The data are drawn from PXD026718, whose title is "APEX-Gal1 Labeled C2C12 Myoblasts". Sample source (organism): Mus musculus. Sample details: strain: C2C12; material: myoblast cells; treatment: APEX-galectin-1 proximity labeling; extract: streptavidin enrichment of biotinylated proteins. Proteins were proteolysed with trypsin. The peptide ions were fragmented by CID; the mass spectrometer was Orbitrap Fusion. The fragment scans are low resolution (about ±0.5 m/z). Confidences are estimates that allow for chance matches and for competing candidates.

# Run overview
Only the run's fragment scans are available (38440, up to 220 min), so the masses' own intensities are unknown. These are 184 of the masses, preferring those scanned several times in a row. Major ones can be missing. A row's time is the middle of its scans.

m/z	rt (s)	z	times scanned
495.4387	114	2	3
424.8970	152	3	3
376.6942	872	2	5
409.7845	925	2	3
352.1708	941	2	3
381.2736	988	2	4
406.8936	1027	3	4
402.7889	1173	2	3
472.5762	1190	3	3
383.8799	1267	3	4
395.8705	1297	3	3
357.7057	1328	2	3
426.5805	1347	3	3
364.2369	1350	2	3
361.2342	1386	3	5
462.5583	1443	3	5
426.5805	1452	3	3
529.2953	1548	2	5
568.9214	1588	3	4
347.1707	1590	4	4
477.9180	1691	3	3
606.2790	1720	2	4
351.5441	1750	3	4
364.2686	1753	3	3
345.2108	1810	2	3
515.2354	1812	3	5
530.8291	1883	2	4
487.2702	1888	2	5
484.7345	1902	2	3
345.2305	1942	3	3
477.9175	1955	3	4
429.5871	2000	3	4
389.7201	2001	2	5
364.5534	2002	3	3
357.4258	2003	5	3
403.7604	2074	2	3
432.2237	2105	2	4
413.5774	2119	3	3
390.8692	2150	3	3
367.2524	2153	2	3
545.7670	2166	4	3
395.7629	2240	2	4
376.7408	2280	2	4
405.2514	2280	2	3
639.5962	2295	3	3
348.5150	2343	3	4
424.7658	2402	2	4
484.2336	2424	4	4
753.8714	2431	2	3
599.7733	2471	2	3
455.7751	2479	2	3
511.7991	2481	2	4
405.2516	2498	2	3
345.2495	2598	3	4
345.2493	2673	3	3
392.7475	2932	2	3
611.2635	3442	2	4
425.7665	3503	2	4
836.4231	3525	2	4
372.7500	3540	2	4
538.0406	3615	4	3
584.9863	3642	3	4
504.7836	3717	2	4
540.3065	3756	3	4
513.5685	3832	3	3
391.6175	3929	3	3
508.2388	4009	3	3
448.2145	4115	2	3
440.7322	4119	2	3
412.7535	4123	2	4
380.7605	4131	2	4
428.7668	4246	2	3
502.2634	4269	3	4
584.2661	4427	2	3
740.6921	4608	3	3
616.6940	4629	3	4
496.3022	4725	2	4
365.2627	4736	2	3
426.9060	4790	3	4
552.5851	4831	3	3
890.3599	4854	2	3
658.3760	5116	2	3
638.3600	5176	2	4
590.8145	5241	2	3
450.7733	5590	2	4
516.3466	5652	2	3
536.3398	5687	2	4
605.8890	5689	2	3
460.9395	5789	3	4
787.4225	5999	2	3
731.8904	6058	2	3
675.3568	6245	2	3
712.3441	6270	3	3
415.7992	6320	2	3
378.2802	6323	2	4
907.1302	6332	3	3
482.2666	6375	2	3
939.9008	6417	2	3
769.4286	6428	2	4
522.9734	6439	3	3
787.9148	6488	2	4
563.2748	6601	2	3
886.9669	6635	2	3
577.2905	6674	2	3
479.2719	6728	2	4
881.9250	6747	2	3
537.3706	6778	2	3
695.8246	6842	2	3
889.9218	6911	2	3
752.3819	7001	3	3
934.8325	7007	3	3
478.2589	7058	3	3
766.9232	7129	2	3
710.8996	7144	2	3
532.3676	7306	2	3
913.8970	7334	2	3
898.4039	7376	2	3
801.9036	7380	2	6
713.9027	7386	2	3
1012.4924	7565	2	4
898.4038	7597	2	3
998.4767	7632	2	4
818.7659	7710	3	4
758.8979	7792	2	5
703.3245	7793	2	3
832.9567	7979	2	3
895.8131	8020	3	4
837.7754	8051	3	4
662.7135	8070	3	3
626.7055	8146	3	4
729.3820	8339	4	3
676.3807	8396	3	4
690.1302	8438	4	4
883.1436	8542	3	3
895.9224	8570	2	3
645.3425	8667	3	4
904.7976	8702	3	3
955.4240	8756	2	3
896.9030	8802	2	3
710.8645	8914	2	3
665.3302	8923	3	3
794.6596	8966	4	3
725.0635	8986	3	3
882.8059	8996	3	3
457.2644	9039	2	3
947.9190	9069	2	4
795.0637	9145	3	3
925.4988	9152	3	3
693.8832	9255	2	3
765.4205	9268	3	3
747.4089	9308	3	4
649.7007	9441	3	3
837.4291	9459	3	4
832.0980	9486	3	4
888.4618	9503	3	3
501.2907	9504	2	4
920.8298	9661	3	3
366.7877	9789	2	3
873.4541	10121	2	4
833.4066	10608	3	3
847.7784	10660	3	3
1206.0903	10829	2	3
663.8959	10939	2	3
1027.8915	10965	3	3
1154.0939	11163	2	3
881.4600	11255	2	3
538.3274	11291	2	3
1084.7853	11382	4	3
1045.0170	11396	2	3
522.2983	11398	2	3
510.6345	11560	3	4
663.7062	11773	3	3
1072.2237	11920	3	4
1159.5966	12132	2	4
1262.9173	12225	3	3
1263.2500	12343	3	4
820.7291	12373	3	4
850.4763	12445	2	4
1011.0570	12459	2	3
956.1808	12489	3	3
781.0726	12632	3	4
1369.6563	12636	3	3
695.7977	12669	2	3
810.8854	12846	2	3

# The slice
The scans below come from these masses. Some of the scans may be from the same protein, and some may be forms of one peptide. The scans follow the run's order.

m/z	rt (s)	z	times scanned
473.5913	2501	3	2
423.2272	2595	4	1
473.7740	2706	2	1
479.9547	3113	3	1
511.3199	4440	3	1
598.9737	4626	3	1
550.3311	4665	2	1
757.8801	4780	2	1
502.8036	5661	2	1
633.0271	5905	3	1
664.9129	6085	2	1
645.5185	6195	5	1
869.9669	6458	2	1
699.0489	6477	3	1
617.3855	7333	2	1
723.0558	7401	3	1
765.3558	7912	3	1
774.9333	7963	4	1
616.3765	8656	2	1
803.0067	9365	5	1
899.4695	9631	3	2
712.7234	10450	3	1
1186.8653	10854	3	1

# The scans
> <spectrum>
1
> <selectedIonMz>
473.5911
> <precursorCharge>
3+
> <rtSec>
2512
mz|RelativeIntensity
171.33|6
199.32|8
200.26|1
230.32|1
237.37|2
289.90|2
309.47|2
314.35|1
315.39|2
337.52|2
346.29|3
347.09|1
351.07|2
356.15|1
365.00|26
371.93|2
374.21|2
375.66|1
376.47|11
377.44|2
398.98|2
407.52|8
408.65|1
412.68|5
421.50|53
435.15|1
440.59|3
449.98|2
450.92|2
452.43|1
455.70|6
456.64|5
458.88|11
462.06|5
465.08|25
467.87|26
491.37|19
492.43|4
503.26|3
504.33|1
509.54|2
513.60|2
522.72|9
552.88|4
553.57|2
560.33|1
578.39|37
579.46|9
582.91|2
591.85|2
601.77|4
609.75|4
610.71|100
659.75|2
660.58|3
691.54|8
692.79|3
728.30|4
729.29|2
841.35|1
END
Peak annotations:
y3++ 289.90
b6++ 365.00
y1+ 376.47
y1+ iso1 377.44
b7++ 421.50
y6++ 458.88
b8++ 465.08
parent-H2O+++ 467.87
y2+ 491.37
y2+ iso1 492.43
b4+ 503.26
b9++ 522.72
y3+ 578.39
y3+ iso1 579.46
y9++ 660.58
y4+ 691.54
b6+ 728.30
b6+ iso1 729.29
Putative IDs:
* VHHEPQLSDK(tmt) (secure)

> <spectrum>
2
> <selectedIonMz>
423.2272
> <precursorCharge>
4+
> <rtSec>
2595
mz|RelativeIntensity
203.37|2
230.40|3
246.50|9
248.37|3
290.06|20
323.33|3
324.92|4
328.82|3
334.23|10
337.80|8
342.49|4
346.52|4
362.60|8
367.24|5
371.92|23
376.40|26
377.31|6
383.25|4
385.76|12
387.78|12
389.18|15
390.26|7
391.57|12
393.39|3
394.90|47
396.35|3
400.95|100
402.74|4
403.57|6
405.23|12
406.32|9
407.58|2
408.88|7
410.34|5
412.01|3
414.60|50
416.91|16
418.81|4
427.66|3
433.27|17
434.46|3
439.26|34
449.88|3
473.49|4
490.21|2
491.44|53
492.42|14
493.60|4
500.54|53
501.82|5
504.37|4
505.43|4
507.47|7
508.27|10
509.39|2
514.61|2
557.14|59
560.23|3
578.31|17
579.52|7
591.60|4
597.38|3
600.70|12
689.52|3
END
Compared with scan 1, this peptide measures about 271.13 Da heavier. Shared peaks include scan 1's y1+, y2+, y3+ and y3++. Shifted by that mass, divided by the ion's charge: scan 1's b6++ to 500.54 (b8++ here), b7++ to 557.14 (b9++ here), b8++ to 600.70 (b10++ here).
Peak annotations:
y2++ 246.50
y3++ 290.06
b8+++ 334.23
b9+++ 371.92
y1+ 376.40
y1+ iso1 377.31
b6++ 387.78
y8+++ or b10-H2O+++ 394.90
b10+++ 400.95
b11+++ 439.26
y2+ 491.44
y2+ iso1 492.42
b8++ 500.54
b4+ 508.27
b4+ iso1 509.39
b9++ 557.14
y3+ 578.31
b10++ 600.70
Putative IDs:
* DRVHHEPQLSDK(tmt) (secure)

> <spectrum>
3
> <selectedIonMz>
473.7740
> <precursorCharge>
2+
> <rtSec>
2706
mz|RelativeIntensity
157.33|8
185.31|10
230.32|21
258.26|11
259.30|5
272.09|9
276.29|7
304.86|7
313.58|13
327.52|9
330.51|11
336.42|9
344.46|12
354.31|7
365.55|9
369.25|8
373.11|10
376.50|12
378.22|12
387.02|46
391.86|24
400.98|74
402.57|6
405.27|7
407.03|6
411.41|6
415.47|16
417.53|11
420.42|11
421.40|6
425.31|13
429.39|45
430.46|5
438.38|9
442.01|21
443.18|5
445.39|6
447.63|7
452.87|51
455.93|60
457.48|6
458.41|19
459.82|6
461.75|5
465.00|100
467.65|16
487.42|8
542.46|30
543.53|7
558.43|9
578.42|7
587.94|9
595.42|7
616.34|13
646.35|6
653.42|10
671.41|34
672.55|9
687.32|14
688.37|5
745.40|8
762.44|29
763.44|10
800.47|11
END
Peak annotations:
a2+ 157.33
b2+ 185.31
y3+ 276.29
b5++ 400.98
y4+ 405.27
y6++ 417.53
b6++ 429.39
parent-H2O++ 465.00
b3+ 542.46
b3+ iso1 543.53
b4-H2O+ 653.42
b4+ 671.41
b4+ iso1 672.55
y5-NH3+ 745.40
y5+ 762.44
y5+ iso1 763.44
b5+ 800.47
Putative IDs:
* IAK(tmt)EEGA (secure)

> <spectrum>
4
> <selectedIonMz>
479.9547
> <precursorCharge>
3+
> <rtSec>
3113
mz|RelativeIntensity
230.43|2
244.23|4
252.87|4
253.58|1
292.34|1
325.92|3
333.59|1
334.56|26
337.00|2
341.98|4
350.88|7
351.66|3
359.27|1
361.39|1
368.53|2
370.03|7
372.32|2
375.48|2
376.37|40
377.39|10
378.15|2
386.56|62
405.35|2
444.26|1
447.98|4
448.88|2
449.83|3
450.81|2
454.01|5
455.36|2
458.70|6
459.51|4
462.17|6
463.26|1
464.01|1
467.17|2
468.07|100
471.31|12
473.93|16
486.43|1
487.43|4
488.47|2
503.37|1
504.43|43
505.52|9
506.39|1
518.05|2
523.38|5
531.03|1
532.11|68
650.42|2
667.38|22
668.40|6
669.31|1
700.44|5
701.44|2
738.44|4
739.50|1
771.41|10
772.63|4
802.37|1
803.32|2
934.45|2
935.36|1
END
Peak annotations:
y3++ 334.56
b5++ 350.88
y1+ 376.37
y1+ iso1 377.39
b6++ 386.56
b2+ 455.36
b7++ 468.07
parent-H2O+++ 473.93
y2+ 504.43
y2+ iso1 505.52
b8++ 532.11
y3-NH3+ 650.42
y3+ 667.38
y3+ iso1 668.40
b5+ 700.44
b5+ iso1 701.44
y4+ 738.44
y4+ iso1 739.50
b6+ 771.41
Putative IDs:
* K(tmt)PSSAAYQK(tmt) (favoured)
* (tmt)-KPSSAAYQK(tmt) (outside chance)

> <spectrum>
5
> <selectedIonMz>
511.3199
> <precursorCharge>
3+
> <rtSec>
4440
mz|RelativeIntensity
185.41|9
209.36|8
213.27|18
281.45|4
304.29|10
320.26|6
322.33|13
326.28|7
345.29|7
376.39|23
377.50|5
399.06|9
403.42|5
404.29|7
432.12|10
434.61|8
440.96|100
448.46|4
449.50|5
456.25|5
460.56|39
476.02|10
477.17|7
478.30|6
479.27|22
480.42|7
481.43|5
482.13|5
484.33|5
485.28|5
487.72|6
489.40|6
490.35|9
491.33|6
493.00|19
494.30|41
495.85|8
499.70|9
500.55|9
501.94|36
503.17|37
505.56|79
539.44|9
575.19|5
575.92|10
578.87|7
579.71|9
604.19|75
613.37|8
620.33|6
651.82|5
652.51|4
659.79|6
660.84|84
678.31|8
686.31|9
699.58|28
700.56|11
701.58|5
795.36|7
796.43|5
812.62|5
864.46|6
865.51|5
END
Peak annotations:
b2+ 213.27
b3+ 326.28
y1+ 376.39
y1+ iso1 377.50
y3++ 432.12
y8+++ 440.96
y4++ 460.56
y7++ 604.19
b6+ 613.37
y8++ 660.84
Putative IDs:
* VLLGETGK(tmt)EK(tmt) (secure)

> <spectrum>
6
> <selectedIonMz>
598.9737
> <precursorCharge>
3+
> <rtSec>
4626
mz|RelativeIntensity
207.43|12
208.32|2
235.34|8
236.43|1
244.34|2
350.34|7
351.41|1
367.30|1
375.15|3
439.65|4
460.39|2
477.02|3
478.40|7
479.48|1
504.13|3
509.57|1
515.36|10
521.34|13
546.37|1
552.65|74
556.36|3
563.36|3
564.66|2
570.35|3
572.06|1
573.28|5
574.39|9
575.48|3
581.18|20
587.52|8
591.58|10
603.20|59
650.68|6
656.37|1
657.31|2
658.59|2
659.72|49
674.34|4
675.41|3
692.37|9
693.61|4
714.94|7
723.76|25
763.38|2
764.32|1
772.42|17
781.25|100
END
Peak annotations:
a2+ 207.43
b2+ 235.34
b3+ 350.34
b3+ iso1 351.41
y4++ 375.15
y5++ 439.65
b4+ 478.40
b4+ iso1 479.48
y6++ 504.13
b9-H2O++ or y11-H2O+++ 515.36
y11+++ 521.34
y7++ 552.65
b5-NH3+ 574.39
b5-NH3+ iso1 575.48
b5+ 591.58
y8++ 603.20
y9-H2O++ 650.68
y9++ 659.72
b6+ 692.37
y10++ 723.76
y11++ 781.25
Putative IDs:
* SFDQLTPEESK(tmt)ER (secure)

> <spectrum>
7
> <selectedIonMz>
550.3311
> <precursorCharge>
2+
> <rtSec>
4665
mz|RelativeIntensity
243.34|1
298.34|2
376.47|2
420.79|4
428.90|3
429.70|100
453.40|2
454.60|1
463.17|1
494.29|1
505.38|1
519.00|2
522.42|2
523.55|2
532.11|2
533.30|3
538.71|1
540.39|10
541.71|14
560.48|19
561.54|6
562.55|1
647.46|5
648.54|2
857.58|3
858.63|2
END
Peak annotations:
y6++ 429.70
b4+ 453.40
b5-H2O+ 522.42
b5+ 540.39
parent-H2O++ 541.71
y3+ 560.48
y3+ iso1 561.54
y4+ 647.46
y4+ iso1 648.54
y6+ 857.58
y6+ iso1 858.63
Putative IDs:
* IEPLSPSK(tmt) (secure)

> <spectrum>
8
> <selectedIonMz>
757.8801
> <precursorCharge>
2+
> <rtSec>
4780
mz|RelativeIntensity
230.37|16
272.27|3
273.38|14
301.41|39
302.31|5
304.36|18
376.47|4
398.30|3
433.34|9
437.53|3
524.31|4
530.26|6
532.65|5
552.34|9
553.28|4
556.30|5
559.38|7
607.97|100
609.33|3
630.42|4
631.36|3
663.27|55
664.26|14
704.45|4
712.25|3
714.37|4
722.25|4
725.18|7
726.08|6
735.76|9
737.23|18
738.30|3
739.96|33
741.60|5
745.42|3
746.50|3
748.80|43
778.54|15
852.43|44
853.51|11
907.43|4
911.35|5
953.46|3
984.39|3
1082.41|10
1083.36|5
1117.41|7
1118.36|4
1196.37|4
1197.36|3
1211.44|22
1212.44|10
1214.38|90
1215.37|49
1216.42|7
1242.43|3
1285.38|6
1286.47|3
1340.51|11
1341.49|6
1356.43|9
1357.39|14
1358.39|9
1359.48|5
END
Peak annotations:
a1+ 273.38
b1+ 301.41
y2+ 304.36
b2+ 398.30
y3+ 433.34
y9++ 559.38
y10++ 607.97
y5+ 663.27
y5+ iso1 664.26
b5+ 737.23
b5+ iso1 738.30
parent-H2O++ 748.80
y6+ 778.54
b6+ 852.43
b6+ iso1 853.51
y7+ 907.43
b7+ 953.46
b8+ 1082.41
b8+ iso1 1083.36
y9+ 1117.41
y9+ iso1 1118.36
y10-H2O+ 1196.37
b9+ 1211.44
b9+ iso1 1212.44
y10+ 1214.38
y10+ iso1 1215.37
b10+ 1340.51
b10+ iso1 1341.49
Putative IDs:
* (tmt)-APPLEDTEEER (secure)

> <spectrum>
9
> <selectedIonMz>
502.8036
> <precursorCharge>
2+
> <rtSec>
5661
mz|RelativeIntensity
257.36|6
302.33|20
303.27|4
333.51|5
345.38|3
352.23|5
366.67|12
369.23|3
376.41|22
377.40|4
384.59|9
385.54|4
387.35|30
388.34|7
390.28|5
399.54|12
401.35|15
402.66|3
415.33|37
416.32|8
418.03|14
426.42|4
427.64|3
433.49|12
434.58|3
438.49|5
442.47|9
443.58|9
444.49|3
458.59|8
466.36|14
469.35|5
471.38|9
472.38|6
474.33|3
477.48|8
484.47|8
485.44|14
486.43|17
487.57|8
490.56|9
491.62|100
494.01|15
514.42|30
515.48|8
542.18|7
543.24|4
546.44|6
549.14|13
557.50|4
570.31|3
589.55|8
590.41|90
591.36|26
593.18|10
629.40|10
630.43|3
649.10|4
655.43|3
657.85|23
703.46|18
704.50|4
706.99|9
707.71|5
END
Peak annotations:
b3+ 302.33
y1+ 376.41
y1+ iso1 377.40
a4+ 387.35
b4+ 415.33
b4+ iso1 416.32
y5++ 418.03
y2-NH3+ 474.33
a5+ 486.43
y2+ 491.62
parent-H2O++ 494.01
b5+ 514.42
b5+ iso1 515.48
y3+ 590.41
y3+ iso1 591.36
b6+ 629.40
b6+ iso1 630.43
y4+ 703.46
y4+ iso1 704.50
Putative IDs:
* LGMIVDK(tmt) (probable)

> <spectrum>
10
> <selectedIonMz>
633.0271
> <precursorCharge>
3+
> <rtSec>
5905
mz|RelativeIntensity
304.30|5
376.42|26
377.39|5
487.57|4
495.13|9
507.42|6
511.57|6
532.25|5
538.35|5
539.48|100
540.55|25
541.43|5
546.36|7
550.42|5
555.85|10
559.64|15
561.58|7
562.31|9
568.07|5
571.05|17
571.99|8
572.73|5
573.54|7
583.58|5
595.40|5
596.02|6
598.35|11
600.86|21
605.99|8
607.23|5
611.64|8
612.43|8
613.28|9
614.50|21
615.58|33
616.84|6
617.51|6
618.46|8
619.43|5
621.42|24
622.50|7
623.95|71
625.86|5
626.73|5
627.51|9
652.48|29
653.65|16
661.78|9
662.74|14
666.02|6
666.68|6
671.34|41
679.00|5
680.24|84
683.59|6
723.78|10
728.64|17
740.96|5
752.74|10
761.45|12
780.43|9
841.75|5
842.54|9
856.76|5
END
Peak annotations:
y1+ 376.42
y1+ iso1 377.39
b7++ 495.13
b5+ 532.25
y2+ 539.48
y2+ iso1 540.55
b8++ 559.64
b9-H2O++ 614.50
parent-H2O+++ 627.51
y3+ 652.48
y3+ iso1 653.65
b10++ 680.24
y7++ 683.59
b11-H2O++ 752.74
b11++ 761.45
y4+ 780.43
Putative IDs:
* LTSDDVK(tmt)EQIYK(tmt) (secure)

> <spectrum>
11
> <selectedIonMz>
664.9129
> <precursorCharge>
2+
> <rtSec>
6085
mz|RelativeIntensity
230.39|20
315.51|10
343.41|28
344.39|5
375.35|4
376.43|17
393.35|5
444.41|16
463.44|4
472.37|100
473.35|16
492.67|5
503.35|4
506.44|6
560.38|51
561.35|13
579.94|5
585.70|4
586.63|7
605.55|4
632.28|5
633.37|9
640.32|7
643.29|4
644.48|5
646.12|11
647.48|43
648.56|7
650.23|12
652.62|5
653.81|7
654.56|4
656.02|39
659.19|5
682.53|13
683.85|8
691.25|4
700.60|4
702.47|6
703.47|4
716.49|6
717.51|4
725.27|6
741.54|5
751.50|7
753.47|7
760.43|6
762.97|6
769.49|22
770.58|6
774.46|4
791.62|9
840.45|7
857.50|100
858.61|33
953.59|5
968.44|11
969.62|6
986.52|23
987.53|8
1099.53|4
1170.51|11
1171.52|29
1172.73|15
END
Relative to scan 7, the neutral mass is about 229.16 Da heavier. The peaks in common include scan 7's y3+, y4+ and y6+. Shifted by that mass: scan 7's b4+ to 682.53, b5+ to 769.49.
Peak annotations:
a1+ or y4-H2O++ 315.51
b1+ 343.41
y1+ 376.43
a2+ 444.41
y2+ 463.44
b2+ 472.37
b2+ iso1 473.35
y3+ 560.38
y3+ iso1 561.35
y4+ 647.48
y4+ iso1 648.56
parent-H2O++ 656.02
b4+ 682.53
a5+ 741.54
b5-H2O+ 751.50
y5+ 760.43
b5+ 769.49
b5+ iso1 770.58
y6+ 857.50
y6+ iso1 858.61
b7+ 953.59
y7+ 986.52
y7+ iso1 987.53
Putative IDs:
* (tmt)-IEPLSPSK(tmt) (secure)

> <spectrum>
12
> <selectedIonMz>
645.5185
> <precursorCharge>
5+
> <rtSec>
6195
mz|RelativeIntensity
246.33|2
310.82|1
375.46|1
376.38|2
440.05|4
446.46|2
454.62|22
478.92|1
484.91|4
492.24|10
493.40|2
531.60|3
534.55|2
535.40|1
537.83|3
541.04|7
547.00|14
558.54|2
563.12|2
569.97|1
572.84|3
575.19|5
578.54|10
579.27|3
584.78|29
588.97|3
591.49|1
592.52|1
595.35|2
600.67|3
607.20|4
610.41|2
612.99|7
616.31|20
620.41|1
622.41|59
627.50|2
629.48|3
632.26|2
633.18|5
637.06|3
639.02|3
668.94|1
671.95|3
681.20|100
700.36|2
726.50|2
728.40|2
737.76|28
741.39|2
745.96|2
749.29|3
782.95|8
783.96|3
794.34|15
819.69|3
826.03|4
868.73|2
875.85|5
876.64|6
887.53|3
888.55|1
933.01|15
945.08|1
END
Peak annotations:
y12+++ 454.62
y13+++ 492.24
y5+ 575.19
b11+++ 622.41
y12++ 681.20
b8++ 726.50
y13++ 737.76
y18+++ 782.95
y14++ 794.34
Putative IDs:
* M(ox)DK(tmt)EETK(tmt)DWILPSDYDHAEAEAR (secure)

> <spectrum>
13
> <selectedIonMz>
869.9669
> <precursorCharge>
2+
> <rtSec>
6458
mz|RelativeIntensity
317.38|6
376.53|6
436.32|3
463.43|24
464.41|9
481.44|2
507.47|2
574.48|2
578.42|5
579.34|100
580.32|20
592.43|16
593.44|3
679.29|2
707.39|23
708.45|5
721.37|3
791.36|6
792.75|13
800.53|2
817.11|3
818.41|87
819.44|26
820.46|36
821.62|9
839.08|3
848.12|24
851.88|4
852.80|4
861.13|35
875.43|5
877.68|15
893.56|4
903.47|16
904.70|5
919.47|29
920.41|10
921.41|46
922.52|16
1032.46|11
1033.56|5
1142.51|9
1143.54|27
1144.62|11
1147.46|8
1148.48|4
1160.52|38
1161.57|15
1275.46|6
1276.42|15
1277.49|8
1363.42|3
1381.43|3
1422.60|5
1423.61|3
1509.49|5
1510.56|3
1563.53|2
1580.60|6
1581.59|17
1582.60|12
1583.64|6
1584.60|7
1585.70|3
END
Peak annotations:
b1+ 317.38
a2+ 436.32
y2+ 463.43
b3+ 579.34
b3+ iso1 580.32
y3+ 592.43
y3+ iso1 593.44
a4+ 679.29
b4+ 707.39
b4+ iso1 708.45
y4+ 721.37
y5-H2O+ 800.53
y5+ 818.41
y5+ iso1 819.44
b5+ 820.46
b5+ iso1 821.62
parent-H2O++ 861.13
a6+ 893.56
b6-H2O+ 903.47
y6+ 919.47
y6+ iso1 920.41
b6+ 921.41
b6+ iso1 922.52
y7+ 1032.46
y7+ iso1 1033.56
y8-H2O+ 1142.51
y8-NH3+ 1143.54
y8-NH3+ iso1 1144.62
b8+ 1147.46
b8+ iso1 1148.48
y8+ 1160.52
y8+ iso1 1161.57
y9+ 1275.46
b9+ 1276.42
b9+ iso1 1277.49
y10+ 1422.60
y10+ iso1 1423.61
Putative IDs:
* (tmt)-SFDQLTPEESK(tmt) (secure)

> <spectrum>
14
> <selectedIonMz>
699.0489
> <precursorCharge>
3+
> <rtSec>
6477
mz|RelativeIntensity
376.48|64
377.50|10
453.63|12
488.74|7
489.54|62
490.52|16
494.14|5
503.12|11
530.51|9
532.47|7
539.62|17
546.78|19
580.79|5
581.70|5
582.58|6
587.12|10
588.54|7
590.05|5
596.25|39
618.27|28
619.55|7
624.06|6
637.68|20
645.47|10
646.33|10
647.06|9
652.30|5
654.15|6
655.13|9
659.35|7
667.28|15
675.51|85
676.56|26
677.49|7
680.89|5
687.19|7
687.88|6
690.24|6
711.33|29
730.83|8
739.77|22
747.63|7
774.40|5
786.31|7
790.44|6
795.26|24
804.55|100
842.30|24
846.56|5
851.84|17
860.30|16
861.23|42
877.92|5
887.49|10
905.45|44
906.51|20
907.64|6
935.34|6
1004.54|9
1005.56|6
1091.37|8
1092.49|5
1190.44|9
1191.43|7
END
Peak annotations:
y1+ 376.48
y1+ iso1 377.50
y6++ 453.63
y2+ 489.54
y2+ iso1 490.52
y7++ 503.12
b8++ 546.78
b9-H2O++ 587.12
b9++ 596.25
y3+ 618.27
b10-H2O++ 637.68
b10++ 646.33
y4+ 675.51
y4+ iso1 676.56
b11++ 711.33
b12++ 739.77
y5+ 804.55
b6+ 887.49
y6+ 905.45
y6+ iso1 906.51
y7+ 1004.54
y7+ iso1 1005.56
Putative IDs:
* IDADK(tmt)DGFVTEGELK(tmt) (secure)

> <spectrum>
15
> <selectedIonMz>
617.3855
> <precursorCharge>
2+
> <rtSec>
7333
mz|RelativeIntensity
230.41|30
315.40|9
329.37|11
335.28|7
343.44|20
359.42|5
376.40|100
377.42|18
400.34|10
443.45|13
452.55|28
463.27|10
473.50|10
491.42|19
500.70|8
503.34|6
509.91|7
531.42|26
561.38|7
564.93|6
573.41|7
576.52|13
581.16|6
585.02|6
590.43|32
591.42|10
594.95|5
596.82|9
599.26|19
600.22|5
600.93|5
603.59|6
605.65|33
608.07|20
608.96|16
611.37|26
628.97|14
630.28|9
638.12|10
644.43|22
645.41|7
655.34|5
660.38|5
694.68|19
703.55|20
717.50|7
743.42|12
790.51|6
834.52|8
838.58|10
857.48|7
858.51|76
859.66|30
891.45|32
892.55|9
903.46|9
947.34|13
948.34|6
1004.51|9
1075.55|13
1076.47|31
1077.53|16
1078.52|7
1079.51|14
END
Relative to scan 9, the neutral mass is about 229.16 Da heavier. Recurring here: scan 9's y1+, y2+, y3+ and y4+. Moved by the same mass: scan 9's b3+ to 531.42, b4+ to 644.43, b5+ to 743.42, b6+ to 858.51.
Peak annotations:
a1+ 315.40
b1+ 343.44
y1-NH3+ 359.42
y1+ 376.40
y1+ iso1 377.42
b2+ 400.34
y2+ 491.42
a3+ 503.34
b3+ 531.42
y3-NH3+ 573.41
y3+ 590.43
y3+ iso1 591.42
b4+ 644.43
b4+ iso1 645.41
y4+ 703.55
b5+ 743.42
y5+ 834.52
b6+ 858.51
b6+ iso1 859.66
y6+ 891.45
y6+ iso1 892.55
Putative IDs:
* (tmt)-LGMIVDK(tmt) (secure)

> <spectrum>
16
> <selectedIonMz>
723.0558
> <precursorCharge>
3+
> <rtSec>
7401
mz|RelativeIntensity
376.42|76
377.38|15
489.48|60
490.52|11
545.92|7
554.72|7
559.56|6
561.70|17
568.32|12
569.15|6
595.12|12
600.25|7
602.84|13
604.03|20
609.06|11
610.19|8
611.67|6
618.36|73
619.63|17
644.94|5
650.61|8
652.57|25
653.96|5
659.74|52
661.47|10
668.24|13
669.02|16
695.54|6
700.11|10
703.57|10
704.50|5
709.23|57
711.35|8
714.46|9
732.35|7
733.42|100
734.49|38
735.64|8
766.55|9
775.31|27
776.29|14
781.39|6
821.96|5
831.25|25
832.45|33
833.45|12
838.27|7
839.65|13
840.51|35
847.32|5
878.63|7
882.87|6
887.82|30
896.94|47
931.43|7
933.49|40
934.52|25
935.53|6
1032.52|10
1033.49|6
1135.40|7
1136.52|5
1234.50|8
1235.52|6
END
Peak annotations:
y1+ 376.42
y1+ iso1 377.38
y2+ 489.48
y2+ iso1 490.52
b8++ 568.32
y3+ 618.36
b10++ 668.24
y4+ 733.42
y4+ iso1 734.49
b12-H2O++ 766.55
b12++ 775.31
y5+ 832.45
y5+ iso1 833.45
b14++ 896.94
b6+ 931.43
y6+ 933.49
y6+ iso1 934.52
y7+ 1032.52
y7+ iso1 1033.49
b8+ 1135.40
b8+ iso1 1136.52
b9+ 1234.50
b9+ iso1 1235.52
Putative IDs:
* IDDDK(tmt)DGFVTVDELK(tmt) (secure)

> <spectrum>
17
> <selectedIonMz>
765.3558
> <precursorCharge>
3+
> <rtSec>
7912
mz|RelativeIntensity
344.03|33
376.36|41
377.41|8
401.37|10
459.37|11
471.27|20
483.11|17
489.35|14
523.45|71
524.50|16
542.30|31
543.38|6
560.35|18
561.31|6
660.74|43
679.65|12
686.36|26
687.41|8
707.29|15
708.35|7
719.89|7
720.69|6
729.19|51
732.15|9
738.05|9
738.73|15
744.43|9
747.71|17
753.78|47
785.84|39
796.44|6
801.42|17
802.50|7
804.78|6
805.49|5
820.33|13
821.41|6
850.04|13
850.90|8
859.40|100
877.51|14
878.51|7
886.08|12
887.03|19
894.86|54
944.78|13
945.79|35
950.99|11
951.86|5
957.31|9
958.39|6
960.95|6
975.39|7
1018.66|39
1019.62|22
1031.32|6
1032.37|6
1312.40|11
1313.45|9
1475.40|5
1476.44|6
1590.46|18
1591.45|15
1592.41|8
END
Peak annotations:
y3++ 344.03
y1+ 376.36
y1+ iso1 377.41
y4++ 401.37
y5++ 483.11
b4-H2O+ 489.35
y2+ 523.45
y2+ iso1 524.50
b5-H2O+ 560.35
b5-H2O+ iso1 561.31
y8++ 660.74
y14+++ 679.65
y3+ 686.36
y3+ iso1 687.41
b6-H2O+ 707.29
b6-H2O+ iso1 708.35
y9-H2O++ 719.89
y9++ 729.19
b12++ 747.71
y10++ 785.84
y4+ 801.42
y4+ iso1 802.50
b13++ 804.78
b7-H2O+ 820.33
b7-H2O+ iso1 821.41
y11-H2O++ 850.04
y11++ 859.40
b14-H2O++ 877.51
y12++ 894.86
y13++ 944.78
b15-H2O++ 950.99
b8+ 975.39
y14++ 1018.66
Putative IDs:
* EEFTAFLHPEEYDYM(ox)K(tmt) (secure)

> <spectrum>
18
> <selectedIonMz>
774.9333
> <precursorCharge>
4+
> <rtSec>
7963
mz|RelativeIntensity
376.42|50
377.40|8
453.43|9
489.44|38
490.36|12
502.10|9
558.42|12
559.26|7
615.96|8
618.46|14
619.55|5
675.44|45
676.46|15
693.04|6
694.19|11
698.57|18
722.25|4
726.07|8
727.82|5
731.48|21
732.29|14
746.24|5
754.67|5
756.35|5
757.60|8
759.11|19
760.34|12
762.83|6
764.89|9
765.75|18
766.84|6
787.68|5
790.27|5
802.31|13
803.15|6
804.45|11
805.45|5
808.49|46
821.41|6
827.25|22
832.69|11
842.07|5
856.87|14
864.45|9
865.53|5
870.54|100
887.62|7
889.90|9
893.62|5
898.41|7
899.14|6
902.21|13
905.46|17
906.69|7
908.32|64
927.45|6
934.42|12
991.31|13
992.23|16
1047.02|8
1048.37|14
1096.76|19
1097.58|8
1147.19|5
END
Relative to scan 14, the neutral mass is about 1001.58 Da heavier. Shared peaks include scan 14's y1+, y2+, y3+, y4+, y5+, y6+ and y6++. Moved by the same mass, divided by the ion's charge: scan 14's b9++ to 1096.76 (b16++ here), b10++ to 1147.19 (b17++ here).
Peak annotations:
y1+ 376.42
y1+ iso1 377.40
y6++ 453.43
y2+ 489.44
y2+ iso1 490.36
b7++ 502.10
b8++ 558.42
b9++ 615.96
y3+ 618.46
y3+ iso1 619.55
y4+ 675.44
y4+ iso1 676.46
b15+++ 698.57
b16+++ 731.48
y5+ 804.45
y5+ iso1 805.45
b18+++ 808.49
b19+++ 827.25
y17+++ 856.87
b20+++ 870.54
y6+ 905.46
b21+++ 908.32
y13++ 934.42
b15++ 1047.02
y15++ 1048.37
b16++ 1096.76
b17++ 1147.19
Putative IDs:
* LGM(ox)IVDK(tmt)IDADK(tmt)DGFVTEGELK(tmt) (secure)

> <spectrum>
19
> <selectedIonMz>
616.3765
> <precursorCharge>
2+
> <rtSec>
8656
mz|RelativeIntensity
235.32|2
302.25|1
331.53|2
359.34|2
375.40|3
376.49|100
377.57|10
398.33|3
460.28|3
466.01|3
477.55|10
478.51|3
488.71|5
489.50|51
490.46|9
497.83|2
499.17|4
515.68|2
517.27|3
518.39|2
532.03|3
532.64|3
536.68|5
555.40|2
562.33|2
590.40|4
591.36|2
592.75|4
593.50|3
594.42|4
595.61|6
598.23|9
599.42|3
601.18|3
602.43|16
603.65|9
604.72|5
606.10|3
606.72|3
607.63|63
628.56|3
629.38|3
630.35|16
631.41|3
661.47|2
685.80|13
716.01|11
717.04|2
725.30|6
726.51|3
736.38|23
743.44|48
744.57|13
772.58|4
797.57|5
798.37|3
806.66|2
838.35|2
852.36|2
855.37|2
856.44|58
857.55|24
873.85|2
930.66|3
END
Peak annotations:
y1-NH3+ 359.34
y1+ 376.49
y1+ iso1 377.57
y2+ 489.50
y2+ iso1 490.46
b6-H2O+ 499.17
b6+ 517.27
y3+ 602.43
parent-H2O++ 607.63
b7+ 630.35
b7+ iso1 631.41
b8+ 743.44
b8+ iso1 744.57
y5-NH3+ 797.57
y5-NH3+ iso1 798.37
b9+ 856.44
b9+ iso1 857.55
Putative IDs:
* ADGSSVLIIK(tmt) (secure)

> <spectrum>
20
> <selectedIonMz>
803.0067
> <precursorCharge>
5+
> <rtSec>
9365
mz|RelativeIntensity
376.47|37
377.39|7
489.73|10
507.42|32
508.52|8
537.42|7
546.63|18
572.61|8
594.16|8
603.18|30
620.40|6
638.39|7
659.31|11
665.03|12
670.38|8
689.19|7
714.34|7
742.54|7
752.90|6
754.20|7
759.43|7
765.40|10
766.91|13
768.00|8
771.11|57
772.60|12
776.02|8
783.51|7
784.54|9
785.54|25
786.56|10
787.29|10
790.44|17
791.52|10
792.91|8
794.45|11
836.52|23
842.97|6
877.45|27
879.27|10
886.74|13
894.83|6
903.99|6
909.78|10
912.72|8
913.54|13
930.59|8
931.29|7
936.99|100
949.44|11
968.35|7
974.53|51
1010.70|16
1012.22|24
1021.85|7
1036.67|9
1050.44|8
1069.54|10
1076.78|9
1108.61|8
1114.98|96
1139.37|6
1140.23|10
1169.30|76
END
Peak annotations:
y1+ 376.47
y1+ iso1 377.39
b7++ 489.73
y2+ 507.42
y2+ iso1 508.52
b8++ 546.63
b9++ 603.18
b10++ 638.39
b14+++ 665.03
y3+ 670.38
b11++ 689.19
b17+++ 771.11
y4+ 785.54
y4+ iso1 786.56
y12++ 886.74
y20+++ 974.53
y14++ 1010.70
y21+++ 1012.22
y22+++ 1050.44
y23+++ 1069.54
b25+++ 1114.98
b26+++ 1169.30
Putative IDs:
* M(ox)ADK(tmt)DGDLIATK(tmt)EEFTAFLHPEEYDYMK(tmt) (secure)

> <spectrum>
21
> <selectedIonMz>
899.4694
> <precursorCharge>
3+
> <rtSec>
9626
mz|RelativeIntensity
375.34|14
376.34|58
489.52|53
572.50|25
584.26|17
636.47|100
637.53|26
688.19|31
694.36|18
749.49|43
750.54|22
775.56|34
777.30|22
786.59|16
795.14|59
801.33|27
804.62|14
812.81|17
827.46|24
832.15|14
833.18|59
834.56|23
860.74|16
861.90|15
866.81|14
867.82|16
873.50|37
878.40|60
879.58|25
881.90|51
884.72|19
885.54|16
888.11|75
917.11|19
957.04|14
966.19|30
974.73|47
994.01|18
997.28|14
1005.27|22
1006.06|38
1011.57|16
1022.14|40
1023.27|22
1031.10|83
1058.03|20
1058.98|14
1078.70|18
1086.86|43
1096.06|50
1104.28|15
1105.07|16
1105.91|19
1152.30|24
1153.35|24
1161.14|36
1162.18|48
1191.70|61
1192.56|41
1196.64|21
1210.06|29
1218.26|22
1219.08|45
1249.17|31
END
Peak annotations:
y4++ 375.34
y1+ 376.34
y2+ 489.52
y3+ 636.47
y3+ iso1 637.53
y4+ 749.49
y4+ iso1 750.54
b15++ or b8+ 786.59
y19+++ 795.14
y20+++ 833.18
b16-H2O++ 834.56
b18++ 974.73
y6+ 1011.57
b19++ 1031.10
y16++ 1058.03
y17++ 1086.86
b21-H2O++ 1152.30
b21++ 1161.14
y19++ 1191.70
Putative IDs:
* SINPLGGFVHYGEVTNDFIM(ox)LK(tmt) (secure)

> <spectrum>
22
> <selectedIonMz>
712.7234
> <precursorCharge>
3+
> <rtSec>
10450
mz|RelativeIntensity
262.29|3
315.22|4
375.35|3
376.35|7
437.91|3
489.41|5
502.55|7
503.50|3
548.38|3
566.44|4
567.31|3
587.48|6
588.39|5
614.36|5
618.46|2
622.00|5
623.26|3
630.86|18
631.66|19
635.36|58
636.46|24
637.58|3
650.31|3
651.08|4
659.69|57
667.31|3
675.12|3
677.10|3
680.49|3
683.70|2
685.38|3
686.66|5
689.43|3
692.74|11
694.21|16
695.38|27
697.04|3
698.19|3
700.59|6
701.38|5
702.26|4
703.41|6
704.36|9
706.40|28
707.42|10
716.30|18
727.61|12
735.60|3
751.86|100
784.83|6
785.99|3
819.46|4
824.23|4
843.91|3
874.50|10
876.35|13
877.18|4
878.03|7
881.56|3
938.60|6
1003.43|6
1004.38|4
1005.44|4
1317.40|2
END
Peak annotations:
y2+ 262.29
y3+ 375.35
b8++ 566.44
b4+ 614.36
b9++ 630.86
y11++ 631.66
y5+ 635.36
y5+ iso1 636.46
b10++ 659.69
y6+ 706.40
y6+ iso1 707.42
b11++ 716.30
b5+ 727.61
b12++ 751.86
y7+ 819.46
b6+ 874.50
y8+ 876.35
y8+ iso1 877.18
b14++ 881.56
b7+ 1003.43
b7+ iso1 1004.38
Putative IDs:
* (tmt)-AALELFEQEGLAPYLSR (secure)

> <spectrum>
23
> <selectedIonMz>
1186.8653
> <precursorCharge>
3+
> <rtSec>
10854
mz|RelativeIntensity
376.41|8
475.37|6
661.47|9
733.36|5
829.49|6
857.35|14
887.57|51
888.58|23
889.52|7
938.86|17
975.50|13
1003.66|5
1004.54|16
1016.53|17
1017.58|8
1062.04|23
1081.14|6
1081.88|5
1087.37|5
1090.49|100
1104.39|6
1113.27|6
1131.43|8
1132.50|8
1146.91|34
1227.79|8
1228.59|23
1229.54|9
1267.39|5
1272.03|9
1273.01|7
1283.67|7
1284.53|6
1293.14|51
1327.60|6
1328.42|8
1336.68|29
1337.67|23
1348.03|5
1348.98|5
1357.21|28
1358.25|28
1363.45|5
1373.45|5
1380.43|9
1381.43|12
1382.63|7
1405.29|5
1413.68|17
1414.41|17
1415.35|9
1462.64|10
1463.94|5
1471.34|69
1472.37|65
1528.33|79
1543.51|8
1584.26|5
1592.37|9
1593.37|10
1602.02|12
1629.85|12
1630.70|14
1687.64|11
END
Peak annotations:
y1+ 376.41
y2+ 475.37
y3+ 661.47
b7+ 733.36
b8-NH3+ 829.49
y5+ 887.57
y5+ iso1 888.58
y14++ 938.86
b9+ 975.50
y6+ 1016.53
y6+ iso1 1017.58
b10+ 1104.39
y7+ 1131.43
y18++ 1146.91
b11+ 1267.39
b23++ 1272.03
y20-H2O++ 1283.67
b24-H2O++ 1327.60
b24++ 1336.68
y21++ 1357.21
b12+ 1380.43
y22++ 1413.68
y23-NH3++ or y23-H2O++ 1462.64
y23++ 1471.34
b28++ or y25-H2O++ 1592.37
y26++ 1629.85
y27++ 1687.64
Putative IDs:
* NADGFIDLEEYIGDMYSHDGNADEPEWVK(tmt) (secure)

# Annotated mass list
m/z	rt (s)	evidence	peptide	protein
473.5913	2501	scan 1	VHHEPQLSDK(tmt)	Calu
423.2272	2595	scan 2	DRVHHEPQLSDK(tmt)	Calu
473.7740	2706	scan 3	IAK(tmt)EEGA	Rpl3
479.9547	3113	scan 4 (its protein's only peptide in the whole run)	K(tmt)PSSAAYQK(tmt) (site uncertain)	Sdc2 (rests on one peptide)
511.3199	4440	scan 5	VLLGETGK(tmt)EK(tmt)	Rps11
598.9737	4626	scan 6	SFDQLTPEESK(tmt)ER	Calu
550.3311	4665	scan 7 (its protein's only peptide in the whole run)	IEPLSPSK(tmt)	Fxyd5 (rests on one peptide)
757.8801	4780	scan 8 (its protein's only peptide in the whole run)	(tmt)-APPLEDTEEER	Ltbp3 (rests on one peptide)
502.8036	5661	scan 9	LGMIVDK(tmt)	a variant or close relative of Calu
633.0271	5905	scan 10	LTSDDVK(tmt)EQIYK(tmt)	Rps13
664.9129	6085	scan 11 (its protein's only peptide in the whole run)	(tmt)-IEPLSPSK(tmt)	Fxyd5 (rests on one peptide)
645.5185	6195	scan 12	M(ox)DK(tmt)EETK(tmt)DWILPSDYDHAEAEAR	Calu
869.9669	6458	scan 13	(tmt)-SFDQLTPEESK(tmt)	Calu
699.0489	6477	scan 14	IDADK(tmt)DGFVTEGELK(tmt)	a variant or close relative of Calu
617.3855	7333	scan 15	(tmt)-LGMIVDK(tmt)	a variant or close relative of Calu
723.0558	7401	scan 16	IDDDK(tmt)DGFVTVDELK(tmt)	Calu
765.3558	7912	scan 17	EEFTAFLHPEEYDYM(ox)K(tmt)	Calu
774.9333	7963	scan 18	LGM(ox)IVDK(tmt)IDADK(tmt)DGFVTEGELK(tmt)	a variant or close relative of Calu
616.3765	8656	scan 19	ADGSSVLIIK(tmt)	Ttn
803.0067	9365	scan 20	M(ox)ADK(tmt)DGDLIATK(tmt)EEFTAFLHPEEYDYMK(tmt)	Calu
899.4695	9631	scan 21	SINPLGGFVHYGEVTNDFIM(ox)LK(tmt)	Rpl3
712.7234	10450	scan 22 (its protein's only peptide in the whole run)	(tmt)-AALELFEQEGLAPYLSR	birA of Escherichia coli, a contaminant (rests on one peptide)
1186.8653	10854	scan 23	NADGFIDLEEYIGDMYSHDGNADEPEWVK(tmt)	Calu

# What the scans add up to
- Scans 1, 2, 6, 9, 12, 13, 14, 15, 16, 17, 18, 20 and 23: 12 peptides of Calumenin (Calu, O35887) or of its close relatives.
- Scans 3 and 21: 2 peptides of Large ribosomal subunit protein uL3 (Rpl3, P27659). These scans cover residues 313-334 and 397-403 of its 403 residues.